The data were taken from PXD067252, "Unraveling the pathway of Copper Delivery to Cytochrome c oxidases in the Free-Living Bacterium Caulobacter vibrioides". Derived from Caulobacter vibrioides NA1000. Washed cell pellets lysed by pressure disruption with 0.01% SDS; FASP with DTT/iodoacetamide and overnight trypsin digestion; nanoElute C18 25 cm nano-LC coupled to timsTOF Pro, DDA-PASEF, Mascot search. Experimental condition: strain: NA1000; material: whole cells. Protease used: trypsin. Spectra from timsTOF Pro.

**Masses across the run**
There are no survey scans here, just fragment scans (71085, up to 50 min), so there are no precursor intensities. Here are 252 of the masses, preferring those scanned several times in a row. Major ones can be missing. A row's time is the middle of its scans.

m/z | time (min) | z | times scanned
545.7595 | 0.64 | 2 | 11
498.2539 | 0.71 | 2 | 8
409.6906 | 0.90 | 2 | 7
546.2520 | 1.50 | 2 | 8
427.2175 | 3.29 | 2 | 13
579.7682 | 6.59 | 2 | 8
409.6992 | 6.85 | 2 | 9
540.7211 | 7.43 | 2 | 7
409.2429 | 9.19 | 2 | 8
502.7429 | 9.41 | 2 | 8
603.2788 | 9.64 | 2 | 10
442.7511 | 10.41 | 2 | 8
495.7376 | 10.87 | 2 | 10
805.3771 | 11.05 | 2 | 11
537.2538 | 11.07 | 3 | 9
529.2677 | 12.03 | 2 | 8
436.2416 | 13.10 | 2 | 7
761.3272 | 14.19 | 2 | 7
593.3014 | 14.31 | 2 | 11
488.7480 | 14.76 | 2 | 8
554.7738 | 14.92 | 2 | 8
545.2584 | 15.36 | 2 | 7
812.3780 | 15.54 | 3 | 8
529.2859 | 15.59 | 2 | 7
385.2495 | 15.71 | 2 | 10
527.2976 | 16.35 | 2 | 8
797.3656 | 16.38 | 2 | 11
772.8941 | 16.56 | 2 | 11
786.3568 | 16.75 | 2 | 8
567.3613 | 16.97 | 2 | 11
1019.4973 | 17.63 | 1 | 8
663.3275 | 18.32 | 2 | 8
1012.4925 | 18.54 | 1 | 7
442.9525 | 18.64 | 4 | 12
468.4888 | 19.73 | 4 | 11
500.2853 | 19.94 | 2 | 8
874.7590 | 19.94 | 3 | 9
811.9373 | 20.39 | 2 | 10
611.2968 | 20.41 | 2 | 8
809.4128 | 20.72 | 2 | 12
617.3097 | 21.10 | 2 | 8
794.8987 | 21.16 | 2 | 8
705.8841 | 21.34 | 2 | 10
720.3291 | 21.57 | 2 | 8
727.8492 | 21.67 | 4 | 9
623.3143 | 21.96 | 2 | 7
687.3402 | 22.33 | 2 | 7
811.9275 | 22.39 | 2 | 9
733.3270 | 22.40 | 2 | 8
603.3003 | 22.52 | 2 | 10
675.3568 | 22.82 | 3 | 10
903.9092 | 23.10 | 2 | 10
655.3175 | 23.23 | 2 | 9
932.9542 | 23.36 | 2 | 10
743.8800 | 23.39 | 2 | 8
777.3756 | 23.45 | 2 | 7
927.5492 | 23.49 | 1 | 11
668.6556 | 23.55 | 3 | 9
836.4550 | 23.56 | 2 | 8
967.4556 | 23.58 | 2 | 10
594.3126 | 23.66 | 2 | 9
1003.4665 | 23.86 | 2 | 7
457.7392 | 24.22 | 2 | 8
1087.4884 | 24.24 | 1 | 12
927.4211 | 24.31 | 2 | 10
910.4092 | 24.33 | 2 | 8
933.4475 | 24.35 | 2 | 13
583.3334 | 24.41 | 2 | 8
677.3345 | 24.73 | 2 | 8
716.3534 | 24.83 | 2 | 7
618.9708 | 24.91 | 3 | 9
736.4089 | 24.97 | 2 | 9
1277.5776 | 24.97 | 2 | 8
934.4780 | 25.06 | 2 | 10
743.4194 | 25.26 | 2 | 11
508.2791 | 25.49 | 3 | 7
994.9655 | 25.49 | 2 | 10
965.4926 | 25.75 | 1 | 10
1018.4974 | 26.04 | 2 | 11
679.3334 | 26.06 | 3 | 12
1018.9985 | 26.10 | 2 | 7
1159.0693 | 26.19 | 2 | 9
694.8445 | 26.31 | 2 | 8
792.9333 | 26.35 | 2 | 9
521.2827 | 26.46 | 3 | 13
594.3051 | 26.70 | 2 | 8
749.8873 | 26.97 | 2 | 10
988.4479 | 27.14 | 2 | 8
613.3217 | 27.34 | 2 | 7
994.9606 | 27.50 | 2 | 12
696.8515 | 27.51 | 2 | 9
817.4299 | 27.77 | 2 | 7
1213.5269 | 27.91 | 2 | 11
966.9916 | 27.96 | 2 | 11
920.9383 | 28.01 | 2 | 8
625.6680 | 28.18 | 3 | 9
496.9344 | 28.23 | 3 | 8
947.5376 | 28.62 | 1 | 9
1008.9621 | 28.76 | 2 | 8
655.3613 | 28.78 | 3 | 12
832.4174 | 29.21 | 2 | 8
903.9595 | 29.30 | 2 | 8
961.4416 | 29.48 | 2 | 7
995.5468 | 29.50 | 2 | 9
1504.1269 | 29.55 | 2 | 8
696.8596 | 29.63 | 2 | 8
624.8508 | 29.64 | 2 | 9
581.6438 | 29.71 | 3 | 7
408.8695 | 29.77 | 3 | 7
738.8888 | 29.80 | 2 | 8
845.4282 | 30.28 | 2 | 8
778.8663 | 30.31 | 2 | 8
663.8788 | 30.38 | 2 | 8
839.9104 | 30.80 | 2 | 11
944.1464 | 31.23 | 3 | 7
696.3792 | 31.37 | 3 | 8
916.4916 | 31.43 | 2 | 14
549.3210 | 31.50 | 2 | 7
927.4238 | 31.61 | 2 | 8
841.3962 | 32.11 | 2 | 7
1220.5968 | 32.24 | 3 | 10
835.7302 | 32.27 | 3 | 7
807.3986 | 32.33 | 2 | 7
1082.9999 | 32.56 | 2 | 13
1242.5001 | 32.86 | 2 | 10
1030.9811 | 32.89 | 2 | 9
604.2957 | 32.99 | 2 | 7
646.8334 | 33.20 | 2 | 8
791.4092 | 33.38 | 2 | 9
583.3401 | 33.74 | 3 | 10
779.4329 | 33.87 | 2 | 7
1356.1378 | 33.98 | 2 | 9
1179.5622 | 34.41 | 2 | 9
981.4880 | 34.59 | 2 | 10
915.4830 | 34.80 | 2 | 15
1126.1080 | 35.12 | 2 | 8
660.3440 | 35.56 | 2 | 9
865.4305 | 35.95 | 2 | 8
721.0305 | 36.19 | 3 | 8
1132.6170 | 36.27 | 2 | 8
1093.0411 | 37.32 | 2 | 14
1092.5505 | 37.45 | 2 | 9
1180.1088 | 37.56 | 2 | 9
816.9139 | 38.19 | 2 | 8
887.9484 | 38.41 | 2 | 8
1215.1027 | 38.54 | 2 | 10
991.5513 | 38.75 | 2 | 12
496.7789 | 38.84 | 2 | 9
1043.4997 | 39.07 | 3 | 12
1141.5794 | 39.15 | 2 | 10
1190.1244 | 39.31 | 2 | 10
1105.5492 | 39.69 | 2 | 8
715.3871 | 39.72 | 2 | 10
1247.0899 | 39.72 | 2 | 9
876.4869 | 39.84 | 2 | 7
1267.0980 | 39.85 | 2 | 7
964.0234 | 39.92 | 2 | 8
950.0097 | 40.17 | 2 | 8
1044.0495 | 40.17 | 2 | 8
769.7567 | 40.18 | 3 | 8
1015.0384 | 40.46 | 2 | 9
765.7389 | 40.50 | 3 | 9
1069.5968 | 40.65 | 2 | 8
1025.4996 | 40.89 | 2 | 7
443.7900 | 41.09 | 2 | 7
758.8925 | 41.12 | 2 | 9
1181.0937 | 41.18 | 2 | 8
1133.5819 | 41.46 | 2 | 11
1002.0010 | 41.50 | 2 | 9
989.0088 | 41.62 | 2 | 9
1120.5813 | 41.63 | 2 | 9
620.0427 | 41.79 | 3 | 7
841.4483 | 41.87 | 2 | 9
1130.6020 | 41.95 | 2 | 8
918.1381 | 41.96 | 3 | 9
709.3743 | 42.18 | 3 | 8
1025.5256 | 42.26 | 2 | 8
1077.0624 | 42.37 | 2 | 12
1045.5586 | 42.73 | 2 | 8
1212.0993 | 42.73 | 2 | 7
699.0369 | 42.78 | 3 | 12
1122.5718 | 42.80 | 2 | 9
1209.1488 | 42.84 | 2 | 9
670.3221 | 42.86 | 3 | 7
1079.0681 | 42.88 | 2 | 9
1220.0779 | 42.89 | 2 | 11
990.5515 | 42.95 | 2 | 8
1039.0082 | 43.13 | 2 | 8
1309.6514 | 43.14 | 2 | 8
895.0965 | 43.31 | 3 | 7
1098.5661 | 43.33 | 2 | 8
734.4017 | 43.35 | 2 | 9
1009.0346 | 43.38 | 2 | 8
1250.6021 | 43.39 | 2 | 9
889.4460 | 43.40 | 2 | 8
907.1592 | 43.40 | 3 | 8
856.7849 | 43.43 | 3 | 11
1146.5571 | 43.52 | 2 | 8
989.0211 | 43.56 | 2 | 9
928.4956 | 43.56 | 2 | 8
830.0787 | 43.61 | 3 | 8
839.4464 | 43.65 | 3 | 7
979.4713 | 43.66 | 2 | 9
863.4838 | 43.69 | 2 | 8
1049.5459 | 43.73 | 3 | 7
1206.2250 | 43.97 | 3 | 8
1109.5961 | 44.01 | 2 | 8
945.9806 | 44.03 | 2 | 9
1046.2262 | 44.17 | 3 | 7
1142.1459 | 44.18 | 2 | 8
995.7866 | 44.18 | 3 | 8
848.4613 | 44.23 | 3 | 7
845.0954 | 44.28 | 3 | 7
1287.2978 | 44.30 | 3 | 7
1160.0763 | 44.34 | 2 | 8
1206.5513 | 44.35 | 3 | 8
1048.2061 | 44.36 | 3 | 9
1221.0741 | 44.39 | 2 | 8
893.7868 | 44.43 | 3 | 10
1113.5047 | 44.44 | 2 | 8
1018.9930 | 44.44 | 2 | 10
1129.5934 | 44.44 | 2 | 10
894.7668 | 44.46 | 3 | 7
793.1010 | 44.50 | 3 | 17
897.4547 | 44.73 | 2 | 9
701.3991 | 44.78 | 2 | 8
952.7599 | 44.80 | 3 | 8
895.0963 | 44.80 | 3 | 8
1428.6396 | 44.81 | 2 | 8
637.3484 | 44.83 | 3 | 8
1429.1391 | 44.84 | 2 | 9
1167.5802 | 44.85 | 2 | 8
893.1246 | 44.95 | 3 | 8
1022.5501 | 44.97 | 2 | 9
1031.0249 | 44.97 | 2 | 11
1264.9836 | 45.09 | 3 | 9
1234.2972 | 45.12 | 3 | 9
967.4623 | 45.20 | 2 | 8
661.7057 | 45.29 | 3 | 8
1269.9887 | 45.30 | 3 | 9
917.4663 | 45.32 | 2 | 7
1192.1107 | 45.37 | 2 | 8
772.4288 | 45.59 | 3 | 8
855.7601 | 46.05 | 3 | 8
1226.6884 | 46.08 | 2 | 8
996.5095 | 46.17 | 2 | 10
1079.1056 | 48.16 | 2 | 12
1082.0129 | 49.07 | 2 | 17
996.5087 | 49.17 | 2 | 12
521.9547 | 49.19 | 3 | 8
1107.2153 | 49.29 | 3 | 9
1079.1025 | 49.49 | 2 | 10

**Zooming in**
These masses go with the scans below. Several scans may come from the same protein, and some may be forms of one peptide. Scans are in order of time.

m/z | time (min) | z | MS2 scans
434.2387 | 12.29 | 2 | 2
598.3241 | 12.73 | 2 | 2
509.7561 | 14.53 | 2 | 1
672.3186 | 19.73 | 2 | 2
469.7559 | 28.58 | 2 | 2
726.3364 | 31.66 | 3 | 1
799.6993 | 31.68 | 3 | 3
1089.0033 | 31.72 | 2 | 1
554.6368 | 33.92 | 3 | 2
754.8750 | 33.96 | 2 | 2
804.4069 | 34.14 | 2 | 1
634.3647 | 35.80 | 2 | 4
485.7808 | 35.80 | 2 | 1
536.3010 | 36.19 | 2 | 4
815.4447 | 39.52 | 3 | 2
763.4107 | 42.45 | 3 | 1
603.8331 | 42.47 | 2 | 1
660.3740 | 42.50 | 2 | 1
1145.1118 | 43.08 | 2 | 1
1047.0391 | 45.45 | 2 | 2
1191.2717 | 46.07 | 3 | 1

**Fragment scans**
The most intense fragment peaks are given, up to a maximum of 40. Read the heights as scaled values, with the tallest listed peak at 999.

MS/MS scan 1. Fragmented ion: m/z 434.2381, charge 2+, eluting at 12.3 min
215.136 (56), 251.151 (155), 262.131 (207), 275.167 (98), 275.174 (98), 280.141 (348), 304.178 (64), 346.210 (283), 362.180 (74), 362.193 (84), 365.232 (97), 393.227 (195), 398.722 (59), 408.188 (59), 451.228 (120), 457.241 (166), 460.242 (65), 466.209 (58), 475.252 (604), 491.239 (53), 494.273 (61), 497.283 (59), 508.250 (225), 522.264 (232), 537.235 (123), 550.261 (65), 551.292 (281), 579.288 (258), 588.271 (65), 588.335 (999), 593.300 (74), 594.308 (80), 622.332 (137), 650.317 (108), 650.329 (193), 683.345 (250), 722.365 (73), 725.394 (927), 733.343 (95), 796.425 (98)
Possible sequences:
  AAHLEAGAK [almost certain, 99%]
Source protein: Glyceraldehyde 3-phosphate dehydrogenase (CCNA_03358, A0A0H3CEP3)
Fragment annotation:
| m/z | ion |
|---|---|
| 588.335 | y6 |
| 725.394 | y7 |
| 475.252 | y5 |
| 280.141 | b3 |
| 346.210 | y4 |
| 522.264 | b5 |
| 262.131 | b3-H2O |
| 393.227 | b4 |
| 650.329 | b7 |
| 457.241 | y5-H2O |
| 251.151 | int(HL) |
| 622.332 | a7 |
| 451.228 | int(AHLE) |
| 275.174 | y3 |
| 796.425 | y8 |
| 365.232 | a4 |
| 593.300 | b6 |
| 494.273 | a5 |
| 398.722 | y8²⁺ |

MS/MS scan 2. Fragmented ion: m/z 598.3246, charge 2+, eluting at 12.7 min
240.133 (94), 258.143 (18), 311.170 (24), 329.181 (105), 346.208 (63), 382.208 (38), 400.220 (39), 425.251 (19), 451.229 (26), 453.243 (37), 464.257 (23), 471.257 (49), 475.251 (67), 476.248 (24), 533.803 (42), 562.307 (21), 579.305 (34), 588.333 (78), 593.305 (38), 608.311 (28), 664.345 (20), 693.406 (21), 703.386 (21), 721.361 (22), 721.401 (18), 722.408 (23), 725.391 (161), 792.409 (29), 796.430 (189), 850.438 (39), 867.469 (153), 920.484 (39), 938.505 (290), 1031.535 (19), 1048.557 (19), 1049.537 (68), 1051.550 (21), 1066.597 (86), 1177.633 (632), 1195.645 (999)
Compared with scan 1, the neutral mass is about 328.17 Da heavier. Shared peaks include scan 1's y4, y5, y6, y7 and y8. Moved by the same mass: scan 1's b3 to 608.311 (b6 here), b4 to 721.401 (b7 here), b5 to 850.438 (b8 here).
Possible sequences:
  EKAAAHLEAGAK [almost certain, 99%]
Source protein: Glyceraldehyde 3-phosphate dehydrogenase (CCNA_03358, A0A0H3CEP3)
Fragment annotation:
| m/z | ion |
|---|---|
| 1195.645 | p |
| 938.505 | y10 |
| 796.430 | y8 |
| 725.391 | y7 |
| 867.469 | y9 |
| 329.181 | b3 |
| 240.133 | b2-H2O |
| 1066.597 | y11 |
| 588.333 | y6 |
| 1049.537 | b11 |
| 475.251 | y5 |
| 346.208 | y4 |
| 471.257 | b5 |
| 533.803 | y11²⁺ |
| 920.484 | y10-H2O |
| 850.438 | b8 |
| 400.220 | b4 |
| 382.208 | b4-H2O |
| 453.243 | b5-H2O |
| 608.311 | b6 |
| 451.229 | int(AHLE) |
| 311.170 | b3-H2O |
| 703.386 | b7-H2O |
| 693.406 | a7 |
| 1031.535 | b11-H2O |
| 721.401 | b7 |
| 258.143 | b2 |

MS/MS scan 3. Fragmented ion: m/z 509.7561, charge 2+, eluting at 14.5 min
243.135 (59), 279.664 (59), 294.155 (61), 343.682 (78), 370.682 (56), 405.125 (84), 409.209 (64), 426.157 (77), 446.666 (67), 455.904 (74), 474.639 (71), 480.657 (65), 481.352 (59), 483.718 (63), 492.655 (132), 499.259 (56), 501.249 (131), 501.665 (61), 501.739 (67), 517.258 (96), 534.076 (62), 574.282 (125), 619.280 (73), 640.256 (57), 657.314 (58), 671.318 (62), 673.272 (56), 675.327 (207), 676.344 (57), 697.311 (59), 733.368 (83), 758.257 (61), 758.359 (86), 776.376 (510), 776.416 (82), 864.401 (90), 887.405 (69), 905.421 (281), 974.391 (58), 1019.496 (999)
Possible sequences:
  IETTGPDTGK [almost certain, 99%]
Source protein: YceI-like domain protein (CCNA_02692, A0A0H3CB88)
Fragment annotation:
| m/z | ion |
|---|---|
| 776.376 | y8 |
| 905.421 | y9 |
| 675.327 | y7 |
| 501.249 | p-NH3²⁺ |
| 574.282 | y6 |
| 517.258 | y5 |
| 758.359 | y8-H2O |
| 887.405 | y9-H2O |
| 243.135 | b2 |
| 657.314 | y7-H2O |
| 499.259 | y5-H2O |

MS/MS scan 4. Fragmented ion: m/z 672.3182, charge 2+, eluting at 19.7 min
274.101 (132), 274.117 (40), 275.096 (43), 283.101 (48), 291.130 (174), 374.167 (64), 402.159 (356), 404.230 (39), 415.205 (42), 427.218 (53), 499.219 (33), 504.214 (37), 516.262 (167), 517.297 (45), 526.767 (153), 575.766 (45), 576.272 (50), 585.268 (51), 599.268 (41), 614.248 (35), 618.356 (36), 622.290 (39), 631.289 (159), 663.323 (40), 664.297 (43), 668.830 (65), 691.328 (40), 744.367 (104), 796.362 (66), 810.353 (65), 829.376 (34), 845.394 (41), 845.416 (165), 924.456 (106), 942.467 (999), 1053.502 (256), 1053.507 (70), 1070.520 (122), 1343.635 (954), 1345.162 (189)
Possible sequences:
  TGDQPTLDTMHK [almost certain, 99%]
Source protein: Glyceraldehyde 3-phosphate dehydrogenase (CCNA_03358, A0A0H3CEP3)
Fragment annotation:
| m/z | ion |
|---|---|
| 942.467 | y8 |
| 402.159 | b4 |
| 1053.502 | y9-NH3 |
| 516.262 | y4 |
| 845.416 | y7 |
| 631.289 | y5 |
| 526.767 | y9-H2O²⁺ |
| 274.101 | b3 |
| 1070.520 | y9 |
| 924.456 | y8-H2O |
| 744.367 | y6 |
| 810.353 | b8-H2O |
| 374.167 | a4 |
| 427.218 | int(PTLD) |
| 415.205 | y3 |
| 599.268 | b11²⁺ |
| 663.323 | p-H2O²⁺ |
| 499.219 | b5 |

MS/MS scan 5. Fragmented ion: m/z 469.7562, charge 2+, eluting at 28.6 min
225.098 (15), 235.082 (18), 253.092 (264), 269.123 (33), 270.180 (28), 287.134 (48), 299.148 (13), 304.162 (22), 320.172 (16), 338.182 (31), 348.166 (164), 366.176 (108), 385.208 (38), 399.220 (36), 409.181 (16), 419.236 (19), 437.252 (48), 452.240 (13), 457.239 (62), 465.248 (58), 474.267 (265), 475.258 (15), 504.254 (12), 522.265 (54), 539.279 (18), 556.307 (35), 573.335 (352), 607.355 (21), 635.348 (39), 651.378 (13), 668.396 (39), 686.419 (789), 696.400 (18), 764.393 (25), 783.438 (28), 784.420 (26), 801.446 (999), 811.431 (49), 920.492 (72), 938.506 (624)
Possible sequences:
  HDLVGIER [almost certain, 99%]
Source protein: Glyceraldehyde 3-phosphate dehydrogenase (CCNA_03358, A0A0H3CEP3)
Fragment annotation:
| m/z | ion |
|---|---|
| 801.446 | y7 |
| 686.419 | y6 |
| 938.506 | p |
| 573.335 | y5 |
| 474.267 | y4 |
| 253.092 | b2 |
| 348.166 | b3-H2O |
| 366.176 | b3 |
| 457.239 | y4-NH3 |
| 465.248 | b4 |
| 522.265 | b5 |
| 437.252 | a4 |
| 287.134 | y2-NH3 |
| 635.348 | b6 |
| 385.208 | int(DLVG) |
| 399.220 | int(VGIE) |
| 556.307 | y5-NH3 |
| 338.182 | a3 |
| 270.180 | int(LVG) |
| 783.438 | y7-H2O |
| 784.420 | y7-NH3 |
| 764.393 | b7 |
| 304.162 | y2 |
| 607.355 | a6 |
| 235.082 | b2-H2O |
| 225.098 | a2 |
| 504.254 | b5-H2O |

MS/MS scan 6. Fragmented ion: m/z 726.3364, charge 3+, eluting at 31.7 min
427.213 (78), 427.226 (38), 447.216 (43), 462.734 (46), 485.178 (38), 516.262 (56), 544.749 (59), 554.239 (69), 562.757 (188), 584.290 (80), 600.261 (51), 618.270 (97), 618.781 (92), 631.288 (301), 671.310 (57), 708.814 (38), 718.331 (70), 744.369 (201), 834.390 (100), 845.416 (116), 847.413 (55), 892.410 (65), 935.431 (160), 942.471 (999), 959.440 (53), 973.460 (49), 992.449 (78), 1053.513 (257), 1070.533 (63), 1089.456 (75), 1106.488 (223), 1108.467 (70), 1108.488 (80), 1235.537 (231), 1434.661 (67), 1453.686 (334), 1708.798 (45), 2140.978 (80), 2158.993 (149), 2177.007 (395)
Relative to scan 4, this peptide measures about 833.37 Da heavier. The peaks in common include that scan's y4, y5, y6, y7, y8 and y9. Moved by the same mass: scan 4's b4 to 1235.537 (b11 here).
Possible sequences:
  MTTIHSYTGDQPTLDTMHK [almost certain, 99%]
Source protein: Glyceraldehyde 3-phosphate dehydrogenase (CCNA_03358, A0A0H3CEP3)
Fragment annotation:
| m/z | ion |
|---|---|
| 942.471 | y8 |
| 2177.007 | p |
| 631.288 | y5 |
| 1053.513 | y9-NH3 |
| 1235.537 | b11 |
| 744.369 | y6 |
| 935.431 | b8 |
| 845.416 | y7 |
| 834.390 | b7 |
| 618.270 | b11²⁺ |
| 584.290 | b5 |
| 992.449 | b9 |
| 1089.456 | b10-H2O |
| 554.239 | b10²⁺ |
| 1070.533 | y9 |
| 671.310 | b6 |
| 516.262 | y4 |
| 462.734 | y8-H2O²⁺ |
| 708.814 | b13-NH3²⁺ |
| 485.178 | int(DTMH) |

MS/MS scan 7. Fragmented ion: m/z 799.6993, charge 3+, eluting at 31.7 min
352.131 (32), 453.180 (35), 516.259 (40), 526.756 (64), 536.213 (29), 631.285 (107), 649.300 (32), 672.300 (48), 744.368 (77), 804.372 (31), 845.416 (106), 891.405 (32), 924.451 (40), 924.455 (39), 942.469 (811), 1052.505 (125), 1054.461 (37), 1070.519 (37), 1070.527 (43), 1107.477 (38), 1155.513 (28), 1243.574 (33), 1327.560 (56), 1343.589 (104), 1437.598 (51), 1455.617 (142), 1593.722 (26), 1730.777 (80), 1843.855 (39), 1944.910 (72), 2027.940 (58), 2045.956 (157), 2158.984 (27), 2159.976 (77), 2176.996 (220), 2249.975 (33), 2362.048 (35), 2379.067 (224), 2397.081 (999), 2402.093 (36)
Compared with scan 6, the neutral mass is about 220.09 Da heavier. Recurring here: scan 6's y4, y5, y6, y7, y8 and y9. Moved by the same mass: scan 6's b5 to 804.372 (b7 here), b6 to 891.405 (b8 here), b7 to 1054.461 (b9 here), b8 to 1155.513 (b10 here), b11 to 1455.617 (b13 here).
Possible sequences:
  GYMTTIHSYTGDQPTLDTMHK [almost certain, 99%]
Source protein: Glyceraldehyde 3-phosphate dehydrogenase (CCNA_03358, A0A0H3CEP3)
Fragment annotation:
| m/z | ion |
|---|---|
| 2397.081 | p |
| 942.469 | y8 |
| 2176.996 | y19 |
| 2045.956 | y18 |
| 1455.617 | b13 |
| 631.285 | y5 |
| 845.416 | y7 |
| 1730.777 | y15 |
| 744.368 | y6 |
| 2159.976 | y19-NH3 |
| 1944.910 | y17 |
| 2027.940 | y18-H2O |
| 1327.560 | b12 |
| 1437.598 | b13-H2O |
| 1070.527 | y9 |
| 516.259 | y4 |
| 924.455 | y8-H2O |
| 1843.855 | y16 |
| 1054.461 | b9 |
| 453.180 | b4 |
| 649.300 | b6-H2O |
| 352.131 | b3 |
| 891.405 | b8 |
| 804.372 | b7 |
| 536.213 | b5-H2O |
| 1155.513 | b10 |
| 2158.984 | y19-H2O |
| 1593.722 | y14 |

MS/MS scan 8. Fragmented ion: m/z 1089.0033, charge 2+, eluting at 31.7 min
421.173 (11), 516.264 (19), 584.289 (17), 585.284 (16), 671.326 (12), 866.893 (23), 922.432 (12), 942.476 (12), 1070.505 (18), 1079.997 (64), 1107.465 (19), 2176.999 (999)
Same neutral mass as scan 6, in a different charge state and at about the same time. Shared peaks include scan 6's b5, b6, y4 and y8.
Possible sequences:
  MTTIHSYTGDQPTLDTMHK [highly likely, 90%]
Source protein: Glyceraldehyde 3-phosphate dehydrogenase (CCNA_03358, A0A0H3CEP3)
Fragment annotation:
| m/z | ion |
|---|---|
| 2176.999 | p |
| 1079.997 | p-H2O²⁺ |
| 516.264 | y4 |
| 1107.465 | b10 |
| 584.289 | b5 |
| 671.326 | b6 |
| 922.432 | y16²⁺ |
| 942.476 | y8 |

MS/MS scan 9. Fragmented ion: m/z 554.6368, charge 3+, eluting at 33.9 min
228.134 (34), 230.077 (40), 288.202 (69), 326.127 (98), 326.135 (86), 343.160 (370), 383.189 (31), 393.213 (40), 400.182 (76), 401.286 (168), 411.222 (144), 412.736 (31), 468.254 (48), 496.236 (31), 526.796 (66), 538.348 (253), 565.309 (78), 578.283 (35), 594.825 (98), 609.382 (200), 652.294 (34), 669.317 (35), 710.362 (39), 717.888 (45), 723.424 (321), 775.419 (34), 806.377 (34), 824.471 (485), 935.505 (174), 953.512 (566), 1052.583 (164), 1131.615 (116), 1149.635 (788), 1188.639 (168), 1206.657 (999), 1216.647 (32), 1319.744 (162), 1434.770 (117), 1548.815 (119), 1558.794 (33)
Possible sequences:
  INDLGPVETNAHLLR [almost certain, 99%]
Source protein: Glyceraldehyde 3-phosphate dehydrogenase (CCNA_03358, A0A0H3CEP3)
Fragment annotation:
| m/z | ion |
|---|---|
| 1206.657 | y11 |
| 1149.635 | y10 |
| 953.512 | y8 |
| 824.471 | y7 |
| 343.160 | b3 |
| 723.424 | y6 |
| 538.348 | y4 |
| 609.382 | y5 |
| 935.505 | y8-H2O |
| 1188.639 | y11-H2O |
| 401.286 | y3 |
| 1052.583 | y9 |
| 1319.744 | y12 |
| 1548.815 | y14 |
| 1434.770 | y13 |
| 1131.615 | y10-H2O |
| 594.825 | y11-H2O²⁺ |
| 326.135 | b3-NH3 |
| 400.182 | int(NDLG) |
| 288.202 | y2 |
| 526.796 | y9²⁺ |
| 468.254 | y8-H2O²⁺ |
| 717.888 | y13²⁺ |
| 230.077 | int(ND) |
| 228.134 | b2 |
| 496.236 | b5-NH3 |
| 383.189 | int(DLGP) |
| 412.736 | y7²⁺ |

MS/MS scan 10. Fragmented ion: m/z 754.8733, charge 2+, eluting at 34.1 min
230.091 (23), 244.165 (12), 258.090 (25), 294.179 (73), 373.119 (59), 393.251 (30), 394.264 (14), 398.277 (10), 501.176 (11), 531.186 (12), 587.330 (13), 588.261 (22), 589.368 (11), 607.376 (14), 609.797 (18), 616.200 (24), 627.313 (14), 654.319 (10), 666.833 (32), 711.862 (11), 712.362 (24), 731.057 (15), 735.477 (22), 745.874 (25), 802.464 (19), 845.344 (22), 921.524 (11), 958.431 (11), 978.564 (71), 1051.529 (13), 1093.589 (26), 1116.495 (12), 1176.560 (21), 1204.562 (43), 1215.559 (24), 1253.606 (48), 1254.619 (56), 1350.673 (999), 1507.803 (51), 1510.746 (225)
Possible sequences:
  SAPC(cam)DGADKTIVFK [almost certain, 99%]
Source protein: Glyceraldehyde 3-phosphate dehydrogenase (CCNA_03358, A0A0H3CEP3)
Fragment annotation:
| m/z | ion |
|---|---|
| 1350.673 | y12 |
| 294.179 | y2 |
| 978.564 | y9 |
| 373.119 | int(PC(cam)D) |
| 1254.619 | y11 13C |
| 1253.606 | y11 |
| 666.833 | y12-H2O²⁺ |
| 393.251 | y3 |
| 1093.589 | y10 |
| 745.874 | p-H2O²⁺ |
| 258.090 | int(PC(cam)) |
| 1215.559 | b12 |
| 616.200 | int(PC(cam)DGAD) |
| 735.477 | y6 |
| 627.313 | y11²⁺ |
| 607.376 | y5 |
| 531.186 | b5 |
| 1116.495 | b11 |
| 589.368 | y5-H2O |
| 501.176 | int(PC(cam)DGA) |
| 921.524 | y8 |

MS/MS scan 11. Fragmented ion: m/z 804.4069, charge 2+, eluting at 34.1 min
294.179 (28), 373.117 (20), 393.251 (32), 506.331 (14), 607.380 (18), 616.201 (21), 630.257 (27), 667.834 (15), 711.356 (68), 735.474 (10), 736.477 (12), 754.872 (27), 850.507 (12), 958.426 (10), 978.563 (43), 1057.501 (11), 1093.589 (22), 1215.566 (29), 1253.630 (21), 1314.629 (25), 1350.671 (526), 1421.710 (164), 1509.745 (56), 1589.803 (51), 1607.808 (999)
Compared with scan 10, the neutral mass is about 99.07 Da heavier. Shared peaks include that scan's y2, y3, y5, y6, y9, y10, y11 and y12. Shifted by that mass: scan 10's b5 to 630.257 (b6 here), b11 to 1215.566 (b12 here), b12 to 1314.629 (b13 here).
Possible sequences:
  VSAPC(cam)DGADKTIVFK [almost certain, 99%]
Source protein: Glyceraldehyde 3-phosphate dehydrogenase (CCNA_03358, A0A0H3CEP3)
Fragment annotation:
| m/z | ion |
|---|---|
| 1607.808 | p |
| 1350.671 | y12 |
| 1421.710 | y13 |
| 711.356 | y13²⁺ |
| 978.563 | y9 |
| 393.251 | y3 |
| 1215.566 | b12 |
| 294.179 | y2 |
| 630.257 | b6 |
| 754.872 | y14²⁺ |
| 1314.629 | b13 |
| 1093.589 | y10 |
| 616.201 | int(PC(cam)DGAD) |
| 1253.630 | y11 |
| 373.117 | int(PC(cam)D) |
| 607.380 | y5 |
| 506.331 | y4 |
| 850.507 | y7 |
| 735.474 | y6 |

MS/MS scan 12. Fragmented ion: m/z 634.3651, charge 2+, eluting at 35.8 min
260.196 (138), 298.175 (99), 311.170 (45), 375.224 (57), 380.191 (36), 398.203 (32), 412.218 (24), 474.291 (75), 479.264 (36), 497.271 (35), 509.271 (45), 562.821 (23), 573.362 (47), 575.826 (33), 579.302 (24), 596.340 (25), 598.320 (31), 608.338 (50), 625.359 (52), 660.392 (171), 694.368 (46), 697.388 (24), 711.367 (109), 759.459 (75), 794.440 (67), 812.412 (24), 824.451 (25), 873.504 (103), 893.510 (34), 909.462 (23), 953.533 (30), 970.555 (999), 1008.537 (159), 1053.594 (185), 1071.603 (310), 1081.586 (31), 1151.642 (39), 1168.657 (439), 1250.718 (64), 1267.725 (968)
Possible sequences:
  VPTPNVSVVDLK [almost certain, 99%]
Source protein: Glyceraldehyde 3-phosphate dehydrogenase (CCNA_03358, A0A0H3CEP3)
Fragment annotation:
| m/z | ion |
|---|---|
| 970.555 | y9 |
| 1267.725 | p |
| 1168.657 | y11 |
| 1071.603 | y10 |
| 1053.594 | y10-H2O |
| 660.392 | y6 |
| 1008.537 | b10 |
| 260.196 | y2 |
| 873.504 | y8 |
| 298.175 | b3 |
| 759.459 | y7 |
| 474.291 | y4 |
| 794.440 | b8 |
| 375.224 | y3 |
| 625.359 | p-H2O²⁺ |
| 608.338 | b6 |
| 573.362 | y5 |
| 311.170 | int(PNV) |
| 509.271 | b5 |
| 497.271 | int(PNVSV) |
| 893.510 | b9 |
| 575.826 | y11-H2O²⁺ |
| 398.203 | int(PNVS) |
| 953.533 | y9-NH3 |
| 596.340 | int(PNVSVV) |
| 412.218 | int(TPNV) |

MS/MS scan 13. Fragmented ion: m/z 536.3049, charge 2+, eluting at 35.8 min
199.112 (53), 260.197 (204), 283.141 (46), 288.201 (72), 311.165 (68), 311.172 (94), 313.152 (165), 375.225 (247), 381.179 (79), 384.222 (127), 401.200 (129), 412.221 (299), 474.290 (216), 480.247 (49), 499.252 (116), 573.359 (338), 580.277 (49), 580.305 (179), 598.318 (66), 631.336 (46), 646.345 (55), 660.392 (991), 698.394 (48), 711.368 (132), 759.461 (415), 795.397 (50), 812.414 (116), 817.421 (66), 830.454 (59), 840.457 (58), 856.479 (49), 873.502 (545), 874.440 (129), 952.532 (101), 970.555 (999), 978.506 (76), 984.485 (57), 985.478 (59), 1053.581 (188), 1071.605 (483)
Compared with scan 12, this peptide measures about 196.12 Da lighter. Shared peaks include scan 12's y2, y3, y4, y5, y6, y7, y8 and y9. Moved by the same mass: that scan's b5 to 313.152 (b3 here), b6 to 412.221 (b4 here), b8 to 598.318 (b6 here), b10 to 812.414 (b8 here).
Possible sequences:
  TPNVSVVDLK [almost certain, 99%]
Source protein: Glyceraldehyde 3-phosphate dehydrogenase (CCNA_03358, A0A0H3CEP3)
Fragment annotation:
| m/z | ion |
|---|---|
| 970.555 | y9 |
| 660.392 | y6 |
| 873.502 | y8 |
| 1071.605 | p |
| 759.461 | y7 |
| 573.359 | y5 |
| 412.221 | b4 |
| 375.225 | y3 |
| 474.290 | y4 |
| 260.197 | y2 |
| 580.305 | b6-H2O |
| 313.152 | b3 |
| 401.200 | int(SVVD) |
| 384.222 | a4 |
| 499.252 | b5 |
| 812.414 | b8 |
| 952.532 | y9-H2O |
| 311.172 | int(PNV) |
| 598.318 | b6 |
| 199.112 | b2 |
| 795.397 | b8-NH3 |
| 856.479 | y8-NH3 |

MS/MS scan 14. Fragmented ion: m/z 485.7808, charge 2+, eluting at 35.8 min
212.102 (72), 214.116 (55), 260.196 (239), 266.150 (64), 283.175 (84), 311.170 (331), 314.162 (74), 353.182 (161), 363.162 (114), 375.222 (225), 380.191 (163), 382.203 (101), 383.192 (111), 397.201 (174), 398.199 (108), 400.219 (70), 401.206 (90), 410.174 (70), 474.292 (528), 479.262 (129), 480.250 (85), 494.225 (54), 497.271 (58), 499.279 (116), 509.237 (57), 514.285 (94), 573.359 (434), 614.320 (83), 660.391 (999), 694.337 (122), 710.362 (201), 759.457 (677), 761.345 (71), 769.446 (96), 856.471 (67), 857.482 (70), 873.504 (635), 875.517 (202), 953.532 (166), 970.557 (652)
Compared with scan 13, the neutral mass is about 101.05 Da lighter. Recurring here: scan 13's y2, y3, y4, y5, y6, y7 and y8. Shifted by that mass: scan 13's b3 to 212.102 (b2 here), b4 to 311.170 (b3 here), b5 to 398.199 (b4 here), b6 to 497.271 (b5 here).
Possible sequences:
  PNVSVVDLK [almost certain, 99%]
Source protein: Glyceraldehyde 3-phosphate dehydrogenase (CCNA_03358, A0A0H3CEP3)
Fragment annotation:
| m/z | ion |
|---|---|
| 660.391 | y6 |
| 759.457 | y7 |
| 970.557 | p |
| 873.504 | y8 |
| 474.292 | y4 |
| 573.359 | y5 |
| 311.170 | b3 |
| 260.196 | y2 |
| 375.222 | y3 |
| 380.191 | b4-H2O |
| 479.262 | b5-H2O |
| 694.337 | b7-NH3 |
| 398.199 | b4 |
| 283.175 | a3 |
| 212.102 | b2 |
| 400.219 | int(NVSV) |
| 857.482 | y8-NH3 13C |
| 856.471 | y8-NH3 |
| 497.271 | b5 |
| 214.116 | int(NV) |

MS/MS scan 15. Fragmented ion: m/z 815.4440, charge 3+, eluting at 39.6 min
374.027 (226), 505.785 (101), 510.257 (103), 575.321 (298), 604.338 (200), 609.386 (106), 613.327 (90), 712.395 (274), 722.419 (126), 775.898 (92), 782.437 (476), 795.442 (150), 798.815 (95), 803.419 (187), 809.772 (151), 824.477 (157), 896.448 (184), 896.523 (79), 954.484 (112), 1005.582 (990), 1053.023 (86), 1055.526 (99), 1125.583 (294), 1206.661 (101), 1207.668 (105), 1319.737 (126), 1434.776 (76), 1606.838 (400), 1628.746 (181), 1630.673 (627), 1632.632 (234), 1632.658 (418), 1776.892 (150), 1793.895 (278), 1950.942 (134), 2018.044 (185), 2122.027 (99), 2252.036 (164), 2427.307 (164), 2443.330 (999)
Relative to scan 9, the neutral mass is about 782.42 Da heavier. Shared peaks include that scan's y5, y7, y11, y12 and y13. Moved by the same mass: that scan's b3 to 1125.583 (b10 here).
Possible sequences:
  RDIEVVAINDLGPVETNAHLLR [highly likely, 90%]
Source protein: Glyceraldehyde 3-phosphate dehydrogenase (CCNA_03358, A0A0H3CEP3)
Fragment annotation:
| m/z | ion |
|---|---|
| 575.321 | y10²⁺ |
| 1125.583 | b10 |
| 712.395 | b6 |
| 824.477 | y7 |
| 809.772 | p-NH3³⁺ |
| 1319.737 | y12 |
| 609.386 | y5 |
| 1207.668 | y11 13C |
| 505.785 | b9²⁺ |
| 1206.661 | y11 |
| 613.327 | b5 |
| 896.523 | b8 |
| 1434.776 | y13 |

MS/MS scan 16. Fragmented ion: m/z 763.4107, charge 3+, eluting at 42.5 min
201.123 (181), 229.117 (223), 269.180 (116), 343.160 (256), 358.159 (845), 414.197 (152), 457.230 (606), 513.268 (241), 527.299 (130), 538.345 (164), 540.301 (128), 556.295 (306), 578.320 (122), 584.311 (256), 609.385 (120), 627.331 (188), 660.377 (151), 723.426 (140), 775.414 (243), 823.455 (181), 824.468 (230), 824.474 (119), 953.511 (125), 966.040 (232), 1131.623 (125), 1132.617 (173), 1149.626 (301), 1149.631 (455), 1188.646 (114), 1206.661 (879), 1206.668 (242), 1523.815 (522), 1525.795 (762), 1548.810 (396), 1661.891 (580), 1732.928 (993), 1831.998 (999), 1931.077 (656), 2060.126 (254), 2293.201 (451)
Compared with scan 15, the neutral mass is about 156.10 Da lighter. Recurring here: that scan's y5, y7 and y11. Moved by the same mass: scan 15's b5 to 457.230 (b4 here), b6 to 556.295 (b5 here).
Possible sequences:
  DIEVVAINDLGPVETNAHLLR [almost certain, 99%]
Source protein: Glyceraldehyde 3-phosphate dehydrogenase (CCNA_03358, A0A0H3CEP3)
Fragment annotation:
| m/z | ion |
|---|---|
| 1831.998 | y17 |
| 1732.928 | y16 |
| 1206.661 | y11 |
| 358.159 | b3 |
| 1931.077 | y18 |
| 457.230 | b4 |
| 1661.891 | y15 |
| 1149.631 | y10 |
| 1548.810 | y14 |
| 556.295 | b5 |
| 343.160 | int(IND) |
| 2060.126 | y19 |
| 966.040 | y18²⁺ |
| 229.117 | b2 |
| 627.331 | b6 |
| 201.123 | a2 |
| 1132.617 | y10-NH3 |
| 538.345 | y4 |
| 414.197 | int(AIND) |
| 660.377 | y12²⁺ |
| 723.426 | y6 |
| 1131.623 | y10-H2O |
| 953.511 | y8 |
| 609.385 | y5 |
| 824.474 | y7 |
| 1188.646 | y11-H2O |

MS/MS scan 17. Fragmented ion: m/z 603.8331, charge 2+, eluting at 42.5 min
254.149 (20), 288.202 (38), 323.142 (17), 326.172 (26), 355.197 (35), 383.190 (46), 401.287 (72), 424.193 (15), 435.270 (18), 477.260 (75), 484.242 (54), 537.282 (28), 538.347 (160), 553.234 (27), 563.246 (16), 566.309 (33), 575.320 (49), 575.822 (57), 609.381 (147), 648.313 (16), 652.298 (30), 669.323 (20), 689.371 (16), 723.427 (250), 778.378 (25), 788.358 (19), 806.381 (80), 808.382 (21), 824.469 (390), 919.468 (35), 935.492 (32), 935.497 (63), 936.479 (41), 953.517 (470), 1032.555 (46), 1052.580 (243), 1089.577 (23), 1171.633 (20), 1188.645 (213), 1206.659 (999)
Compared with scan 9, the neutral mass is about 455.24 Da lighter. Shared peaks include that scan's y2, y3, y4, y5, y6, y7, y8 and y9.
Possible sequences:
  GPVETNAHLLR [almost certain, 99%]
Source protein: Glyceraldehyde 3-phosphate dehydrogenase (CCNA_03358, A0A0H3CEP3)
Fragment annotation:
| m/z | ion |
|---|---|
| 1206.659 | p |
| 953.517 | y8 |
| 824.469 | y7 |
| 723.427 | y6 |
| 1052.580 | y9 |
| 538.347 | y4 |
| 609.381 | y5 |
| 806.381 | b8 |
| 477.260 | y8²⁺ |
| 401.287 | y3 |
| 935.497 | y8-H2O |
| 575.822 | y10²⁺ 13C |
| 484.242 | b5 |
| 575.320 | y10²⁺ |
| 383.190 | b4 |
| 1032.555 | b10 |
| 936.479 | y8-NH3 |
| 288.202 | y2 |
| 355.197 | a4 |
| 919.468 | b9 |
| 566.309 | y10-H2O²⁺ |
| 652.298 | b7-NH3 |
| 326.172 | int(PVE) |
| 778.378 | a8 |
| 254.149 | b3 |
| 669.323 | b7 |
| 788.358 | b8-H2O |
| 435.270 | int(AHLL) |
| 424.193 | int(TNAH) |

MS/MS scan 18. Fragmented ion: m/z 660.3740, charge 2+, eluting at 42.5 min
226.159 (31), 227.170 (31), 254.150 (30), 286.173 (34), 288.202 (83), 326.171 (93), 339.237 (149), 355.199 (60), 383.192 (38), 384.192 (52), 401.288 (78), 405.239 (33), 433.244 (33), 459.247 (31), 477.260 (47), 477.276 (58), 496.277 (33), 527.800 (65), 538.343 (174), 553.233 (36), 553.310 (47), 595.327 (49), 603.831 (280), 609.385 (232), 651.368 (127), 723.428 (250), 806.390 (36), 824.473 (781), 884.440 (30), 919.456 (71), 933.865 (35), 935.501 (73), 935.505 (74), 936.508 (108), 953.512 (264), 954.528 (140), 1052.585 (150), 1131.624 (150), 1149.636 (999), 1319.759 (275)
Compared with scan 17, the neutral mass is about 113.08 Da heavier. The peaks in common include that scan's y3, y4, y5, y6, y7, y8, y8²⁺ and y9. Shifted by that mass: scan 17's b4 to 496.277 (b5 here), b8 to 919.456 (b9 here).
Possible sequences:
  LGPVETNAHLLR [almost certain, 99%]
Source protein: Glyceraldehyde 3-phosphate dehydrogenase (CCNA_03358, A0A0H3CEP3)
Fragment annotation:
| m/z | ion |
|---|---|
| 1149.636 | y10 |
| 824.473 | y7 |
| 603.831 | y11²⁺ |
| 953.512 | y8 |
| 723.428 | y6 |
| 609.385 | y5 |
| 538.343 | y4 |
| 1052.585 | y9 |
| 1131.624 | y10-H2O |
| 651.368 | p-H2O²⁺ |
| 326.171 | int(PVE) |
| 288.202 | y2 |
| 401.288 | y3 |
| 935.505 | y8-H2O |
| 919.456 | b9 |
| 595.327 | y11-NH3²⁺ |
| 477.260 | y8²⁺ |
| 383.192 | int(GPVE) |
| 496.277 | b5 |
| 254.150 | int(GPV) |

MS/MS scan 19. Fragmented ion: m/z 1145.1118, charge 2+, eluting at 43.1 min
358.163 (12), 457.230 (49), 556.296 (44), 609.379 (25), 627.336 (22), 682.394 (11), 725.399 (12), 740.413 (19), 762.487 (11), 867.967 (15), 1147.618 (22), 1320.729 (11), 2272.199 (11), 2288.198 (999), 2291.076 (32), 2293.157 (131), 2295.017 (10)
Relative to scan 16, the neutral mass is about 1.00 Da heavier. Shared peaks include that scan's b3, b4, b5, b6 and y5.
Possible sequences:
  DIEVVAINDLGPVETN(deam)AHLLR [more likely than not, 75%]
Source protein: Glyceraldehyde 3-phosphate dehydrogenase (CCNA_03358, A0A0H3CEP3), if the peptide is right
Fragment annotation:
| m/z | ion |
|---|---|
| 457.230 | b4 |
| 556.296 | b5 |
| 609.379 | y5 |
| 627.336 | b6 |
| 740.413 | b7 |
| 358.163 | b3 |
| 1320.729 | y12 |

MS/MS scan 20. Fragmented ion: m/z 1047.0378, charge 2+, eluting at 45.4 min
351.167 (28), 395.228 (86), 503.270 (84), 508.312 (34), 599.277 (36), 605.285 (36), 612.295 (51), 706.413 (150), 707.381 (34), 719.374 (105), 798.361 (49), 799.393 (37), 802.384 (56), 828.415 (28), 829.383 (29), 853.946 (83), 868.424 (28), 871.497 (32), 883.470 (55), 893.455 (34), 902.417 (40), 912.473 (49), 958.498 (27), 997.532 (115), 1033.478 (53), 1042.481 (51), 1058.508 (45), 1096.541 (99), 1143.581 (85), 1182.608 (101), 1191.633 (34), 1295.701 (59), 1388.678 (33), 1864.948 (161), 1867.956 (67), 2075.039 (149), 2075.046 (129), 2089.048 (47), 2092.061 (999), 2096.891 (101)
Possible sequences:
  DLTGPQWLNAGAYPTITFK [almost certain, 99%]
Source protein: YceI-like domain protein (CCNA_02692, A0A0H3CB88)
Fragment annotation:
| m/z | ion |
|---|---|
| 1864.948 | y17 |
| 706.413 | y6 |
| 997.532 | y9 |
| 1182.608 | y11 |
| 1096.541 | b10 |
| 395.228 | y3 |
| 853.946 | y15²⁺ |
| 1295.701 | y12 |
| 612.295 | b6 |
| 893.455 | b8-H2O |
| 508.312 | y4 |

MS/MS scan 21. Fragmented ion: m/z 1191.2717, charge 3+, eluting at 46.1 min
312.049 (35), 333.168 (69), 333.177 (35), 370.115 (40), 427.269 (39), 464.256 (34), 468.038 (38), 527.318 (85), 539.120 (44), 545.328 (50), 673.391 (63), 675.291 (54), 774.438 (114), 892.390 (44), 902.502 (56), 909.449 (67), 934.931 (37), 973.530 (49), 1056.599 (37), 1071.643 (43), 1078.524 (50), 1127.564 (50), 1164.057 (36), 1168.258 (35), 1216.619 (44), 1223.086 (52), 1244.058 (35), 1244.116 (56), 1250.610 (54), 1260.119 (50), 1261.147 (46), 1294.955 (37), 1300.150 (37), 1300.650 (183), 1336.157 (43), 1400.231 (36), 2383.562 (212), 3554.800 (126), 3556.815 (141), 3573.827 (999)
Possible sequences:
  GVLGVTDEALVSTDFNHIAESSTAALAQTQVIEGK [about even, 60%]
Source protein: Glyceraldehyde 3-phosphate dehydrogenase (CCNA_03358, A0A0H3CEP3), if the peptide is right
Fragment annotation:
| m/z | ion |
|---|---|
| 1300.650 | y25-NH3²⁺ |
| 774.438 | y7 |
| 527.318 | b6 |
| 673.391 | y6 |
| 902.502 | y8 |
| 1250.610 | y24-H2O²⁺ |
| 1078.524 | b21²⁺ |
| 545.328 | y5 |
| 973.530 | y9 |
| 1300.150 | b26²⁺ |
| 1164.057 | b23-NH3²⁺ |
| 333.177 | y3 |

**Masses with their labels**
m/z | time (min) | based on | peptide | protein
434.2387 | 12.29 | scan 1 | AAHLEAGAK | Glyceraldehyde 3-phosphate dehydrogenase (A0A0H3CEP3)
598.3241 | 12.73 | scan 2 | EKAAAHLEAGAK | Glyceraldehyde 3-phosphate dehydrogenase (A0A0H3CEP3)
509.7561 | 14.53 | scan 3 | IETTGPDTGK | YceI-like domain protein (A0A0H3CB88)
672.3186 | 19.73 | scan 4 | TGDQPTLDTMHK | Glyceraldehyde 3-phosphate dehydrogenase (A0A0H3CEP3)
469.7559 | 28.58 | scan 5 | HDLVGIER | Glyceraldehyde 3-phosphate dehydrogenase (A0A0H3CEP3)
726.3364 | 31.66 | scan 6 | MTTIHSYTGDQPTLDTMHK | Glyceraldehyde 3-phosphate dehydrogenase (A0A0H3CEP3)
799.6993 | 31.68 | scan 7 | GYMTTIHSYTGDQPTLDTMHK | Glyceraldehyde 3-phosphate dehydrogenase (A0A0H3CEP3)
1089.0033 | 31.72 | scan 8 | MTTIHSYTGDQPTLDTMHK | Glyceraldehyde 3-phosphate dehydrogenase (A0A0H3CEP3)
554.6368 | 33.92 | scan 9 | INDLGPVETNAHLLR | Glyceraldehyde 3-phosphate dehydrogenase (A0A0H3CEP3)
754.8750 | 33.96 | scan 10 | SAPC(cam)DGADKTIVFK | Glyceraldehyde 3-phosphate dehydrogenase (A0A0H3CEP3)
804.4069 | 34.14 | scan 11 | VSAPC(cam)DGADKTIVFK | Glyceraldehyde 3-phosphate dehydrogenase (A0A0H3CEP3)
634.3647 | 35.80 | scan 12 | VPTPNVSVVDLK | Glyceraldehyde 3-phosphate dehydrogenase (A0A0H3CEP3)
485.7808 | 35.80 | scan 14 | PNVSVVDLK | Glyceraldehyde 3-phosphate dehydrogenase (A0A0H3CEP3)
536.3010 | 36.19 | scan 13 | TPNVSVVDLK | Glyceraldehyde 3-phosphate dehydrogenase (A0A0H3CEP3)
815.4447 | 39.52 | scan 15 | RDIEVVAINDLGPVETNAHLLR | Glyceraldehyde 3-phosphate dehydrogenase (A0A0H3CEP3)
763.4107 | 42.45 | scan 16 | DIEVVAINDLGPVETNAHLLR | Glyceraldehyde 3-phosphate dehydrogenase (A0A0H3CEP3)
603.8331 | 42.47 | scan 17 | GPVETNAHLLR | Glyceraldehyde 3-phosphate dehydrogenase (A0A0H3CEP3)
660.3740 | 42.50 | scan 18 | LGPVETNAHLLR | Glyceraldehyde 3-phosphate dehydrogenase (A0A0H3CEP3)
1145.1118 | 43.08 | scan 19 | DIEVVAINDLGPVETN(deam)AHLLR (uncertain) | Glyceraldehyde 3-phosphate dehydrogenase (A0A0H3CEP3), if the peptide is right
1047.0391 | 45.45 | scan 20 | DLTGPQWLNAGAYPTITFK | YceI-like domain protein (A0A0H3CB88)
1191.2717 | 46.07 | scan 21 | GVLGVTDEALVSTDFNHIAESSTAALAQTQVIEGK (uncertain) | Glyceraldehyde 3-phosphate dehydrogenase (A0A0H3CEP3), if the peptide is right

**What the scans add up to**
- Scans 1, 2, 4, 5, 6, 7, 8, 9, 10, 11, 12, 13, 14, 15, 16, 17 and 18: 16 peptides of Glyceraldehyde 3-phosphate dehydrogenase (CCNA_03358, A0A0H3CEP3). These scans cover residues 27-48, 106-117, 121-135, 166-194 and 235-246 of its 335 residues. Scans 19 and 21 may belong here too.
- Scans 3 and 20: 2 peptides of YceI-like domain protein (CCNA_02692, A0A0H3CB88). These scans cover residues 113-131 and 135-144 of its 230 residues.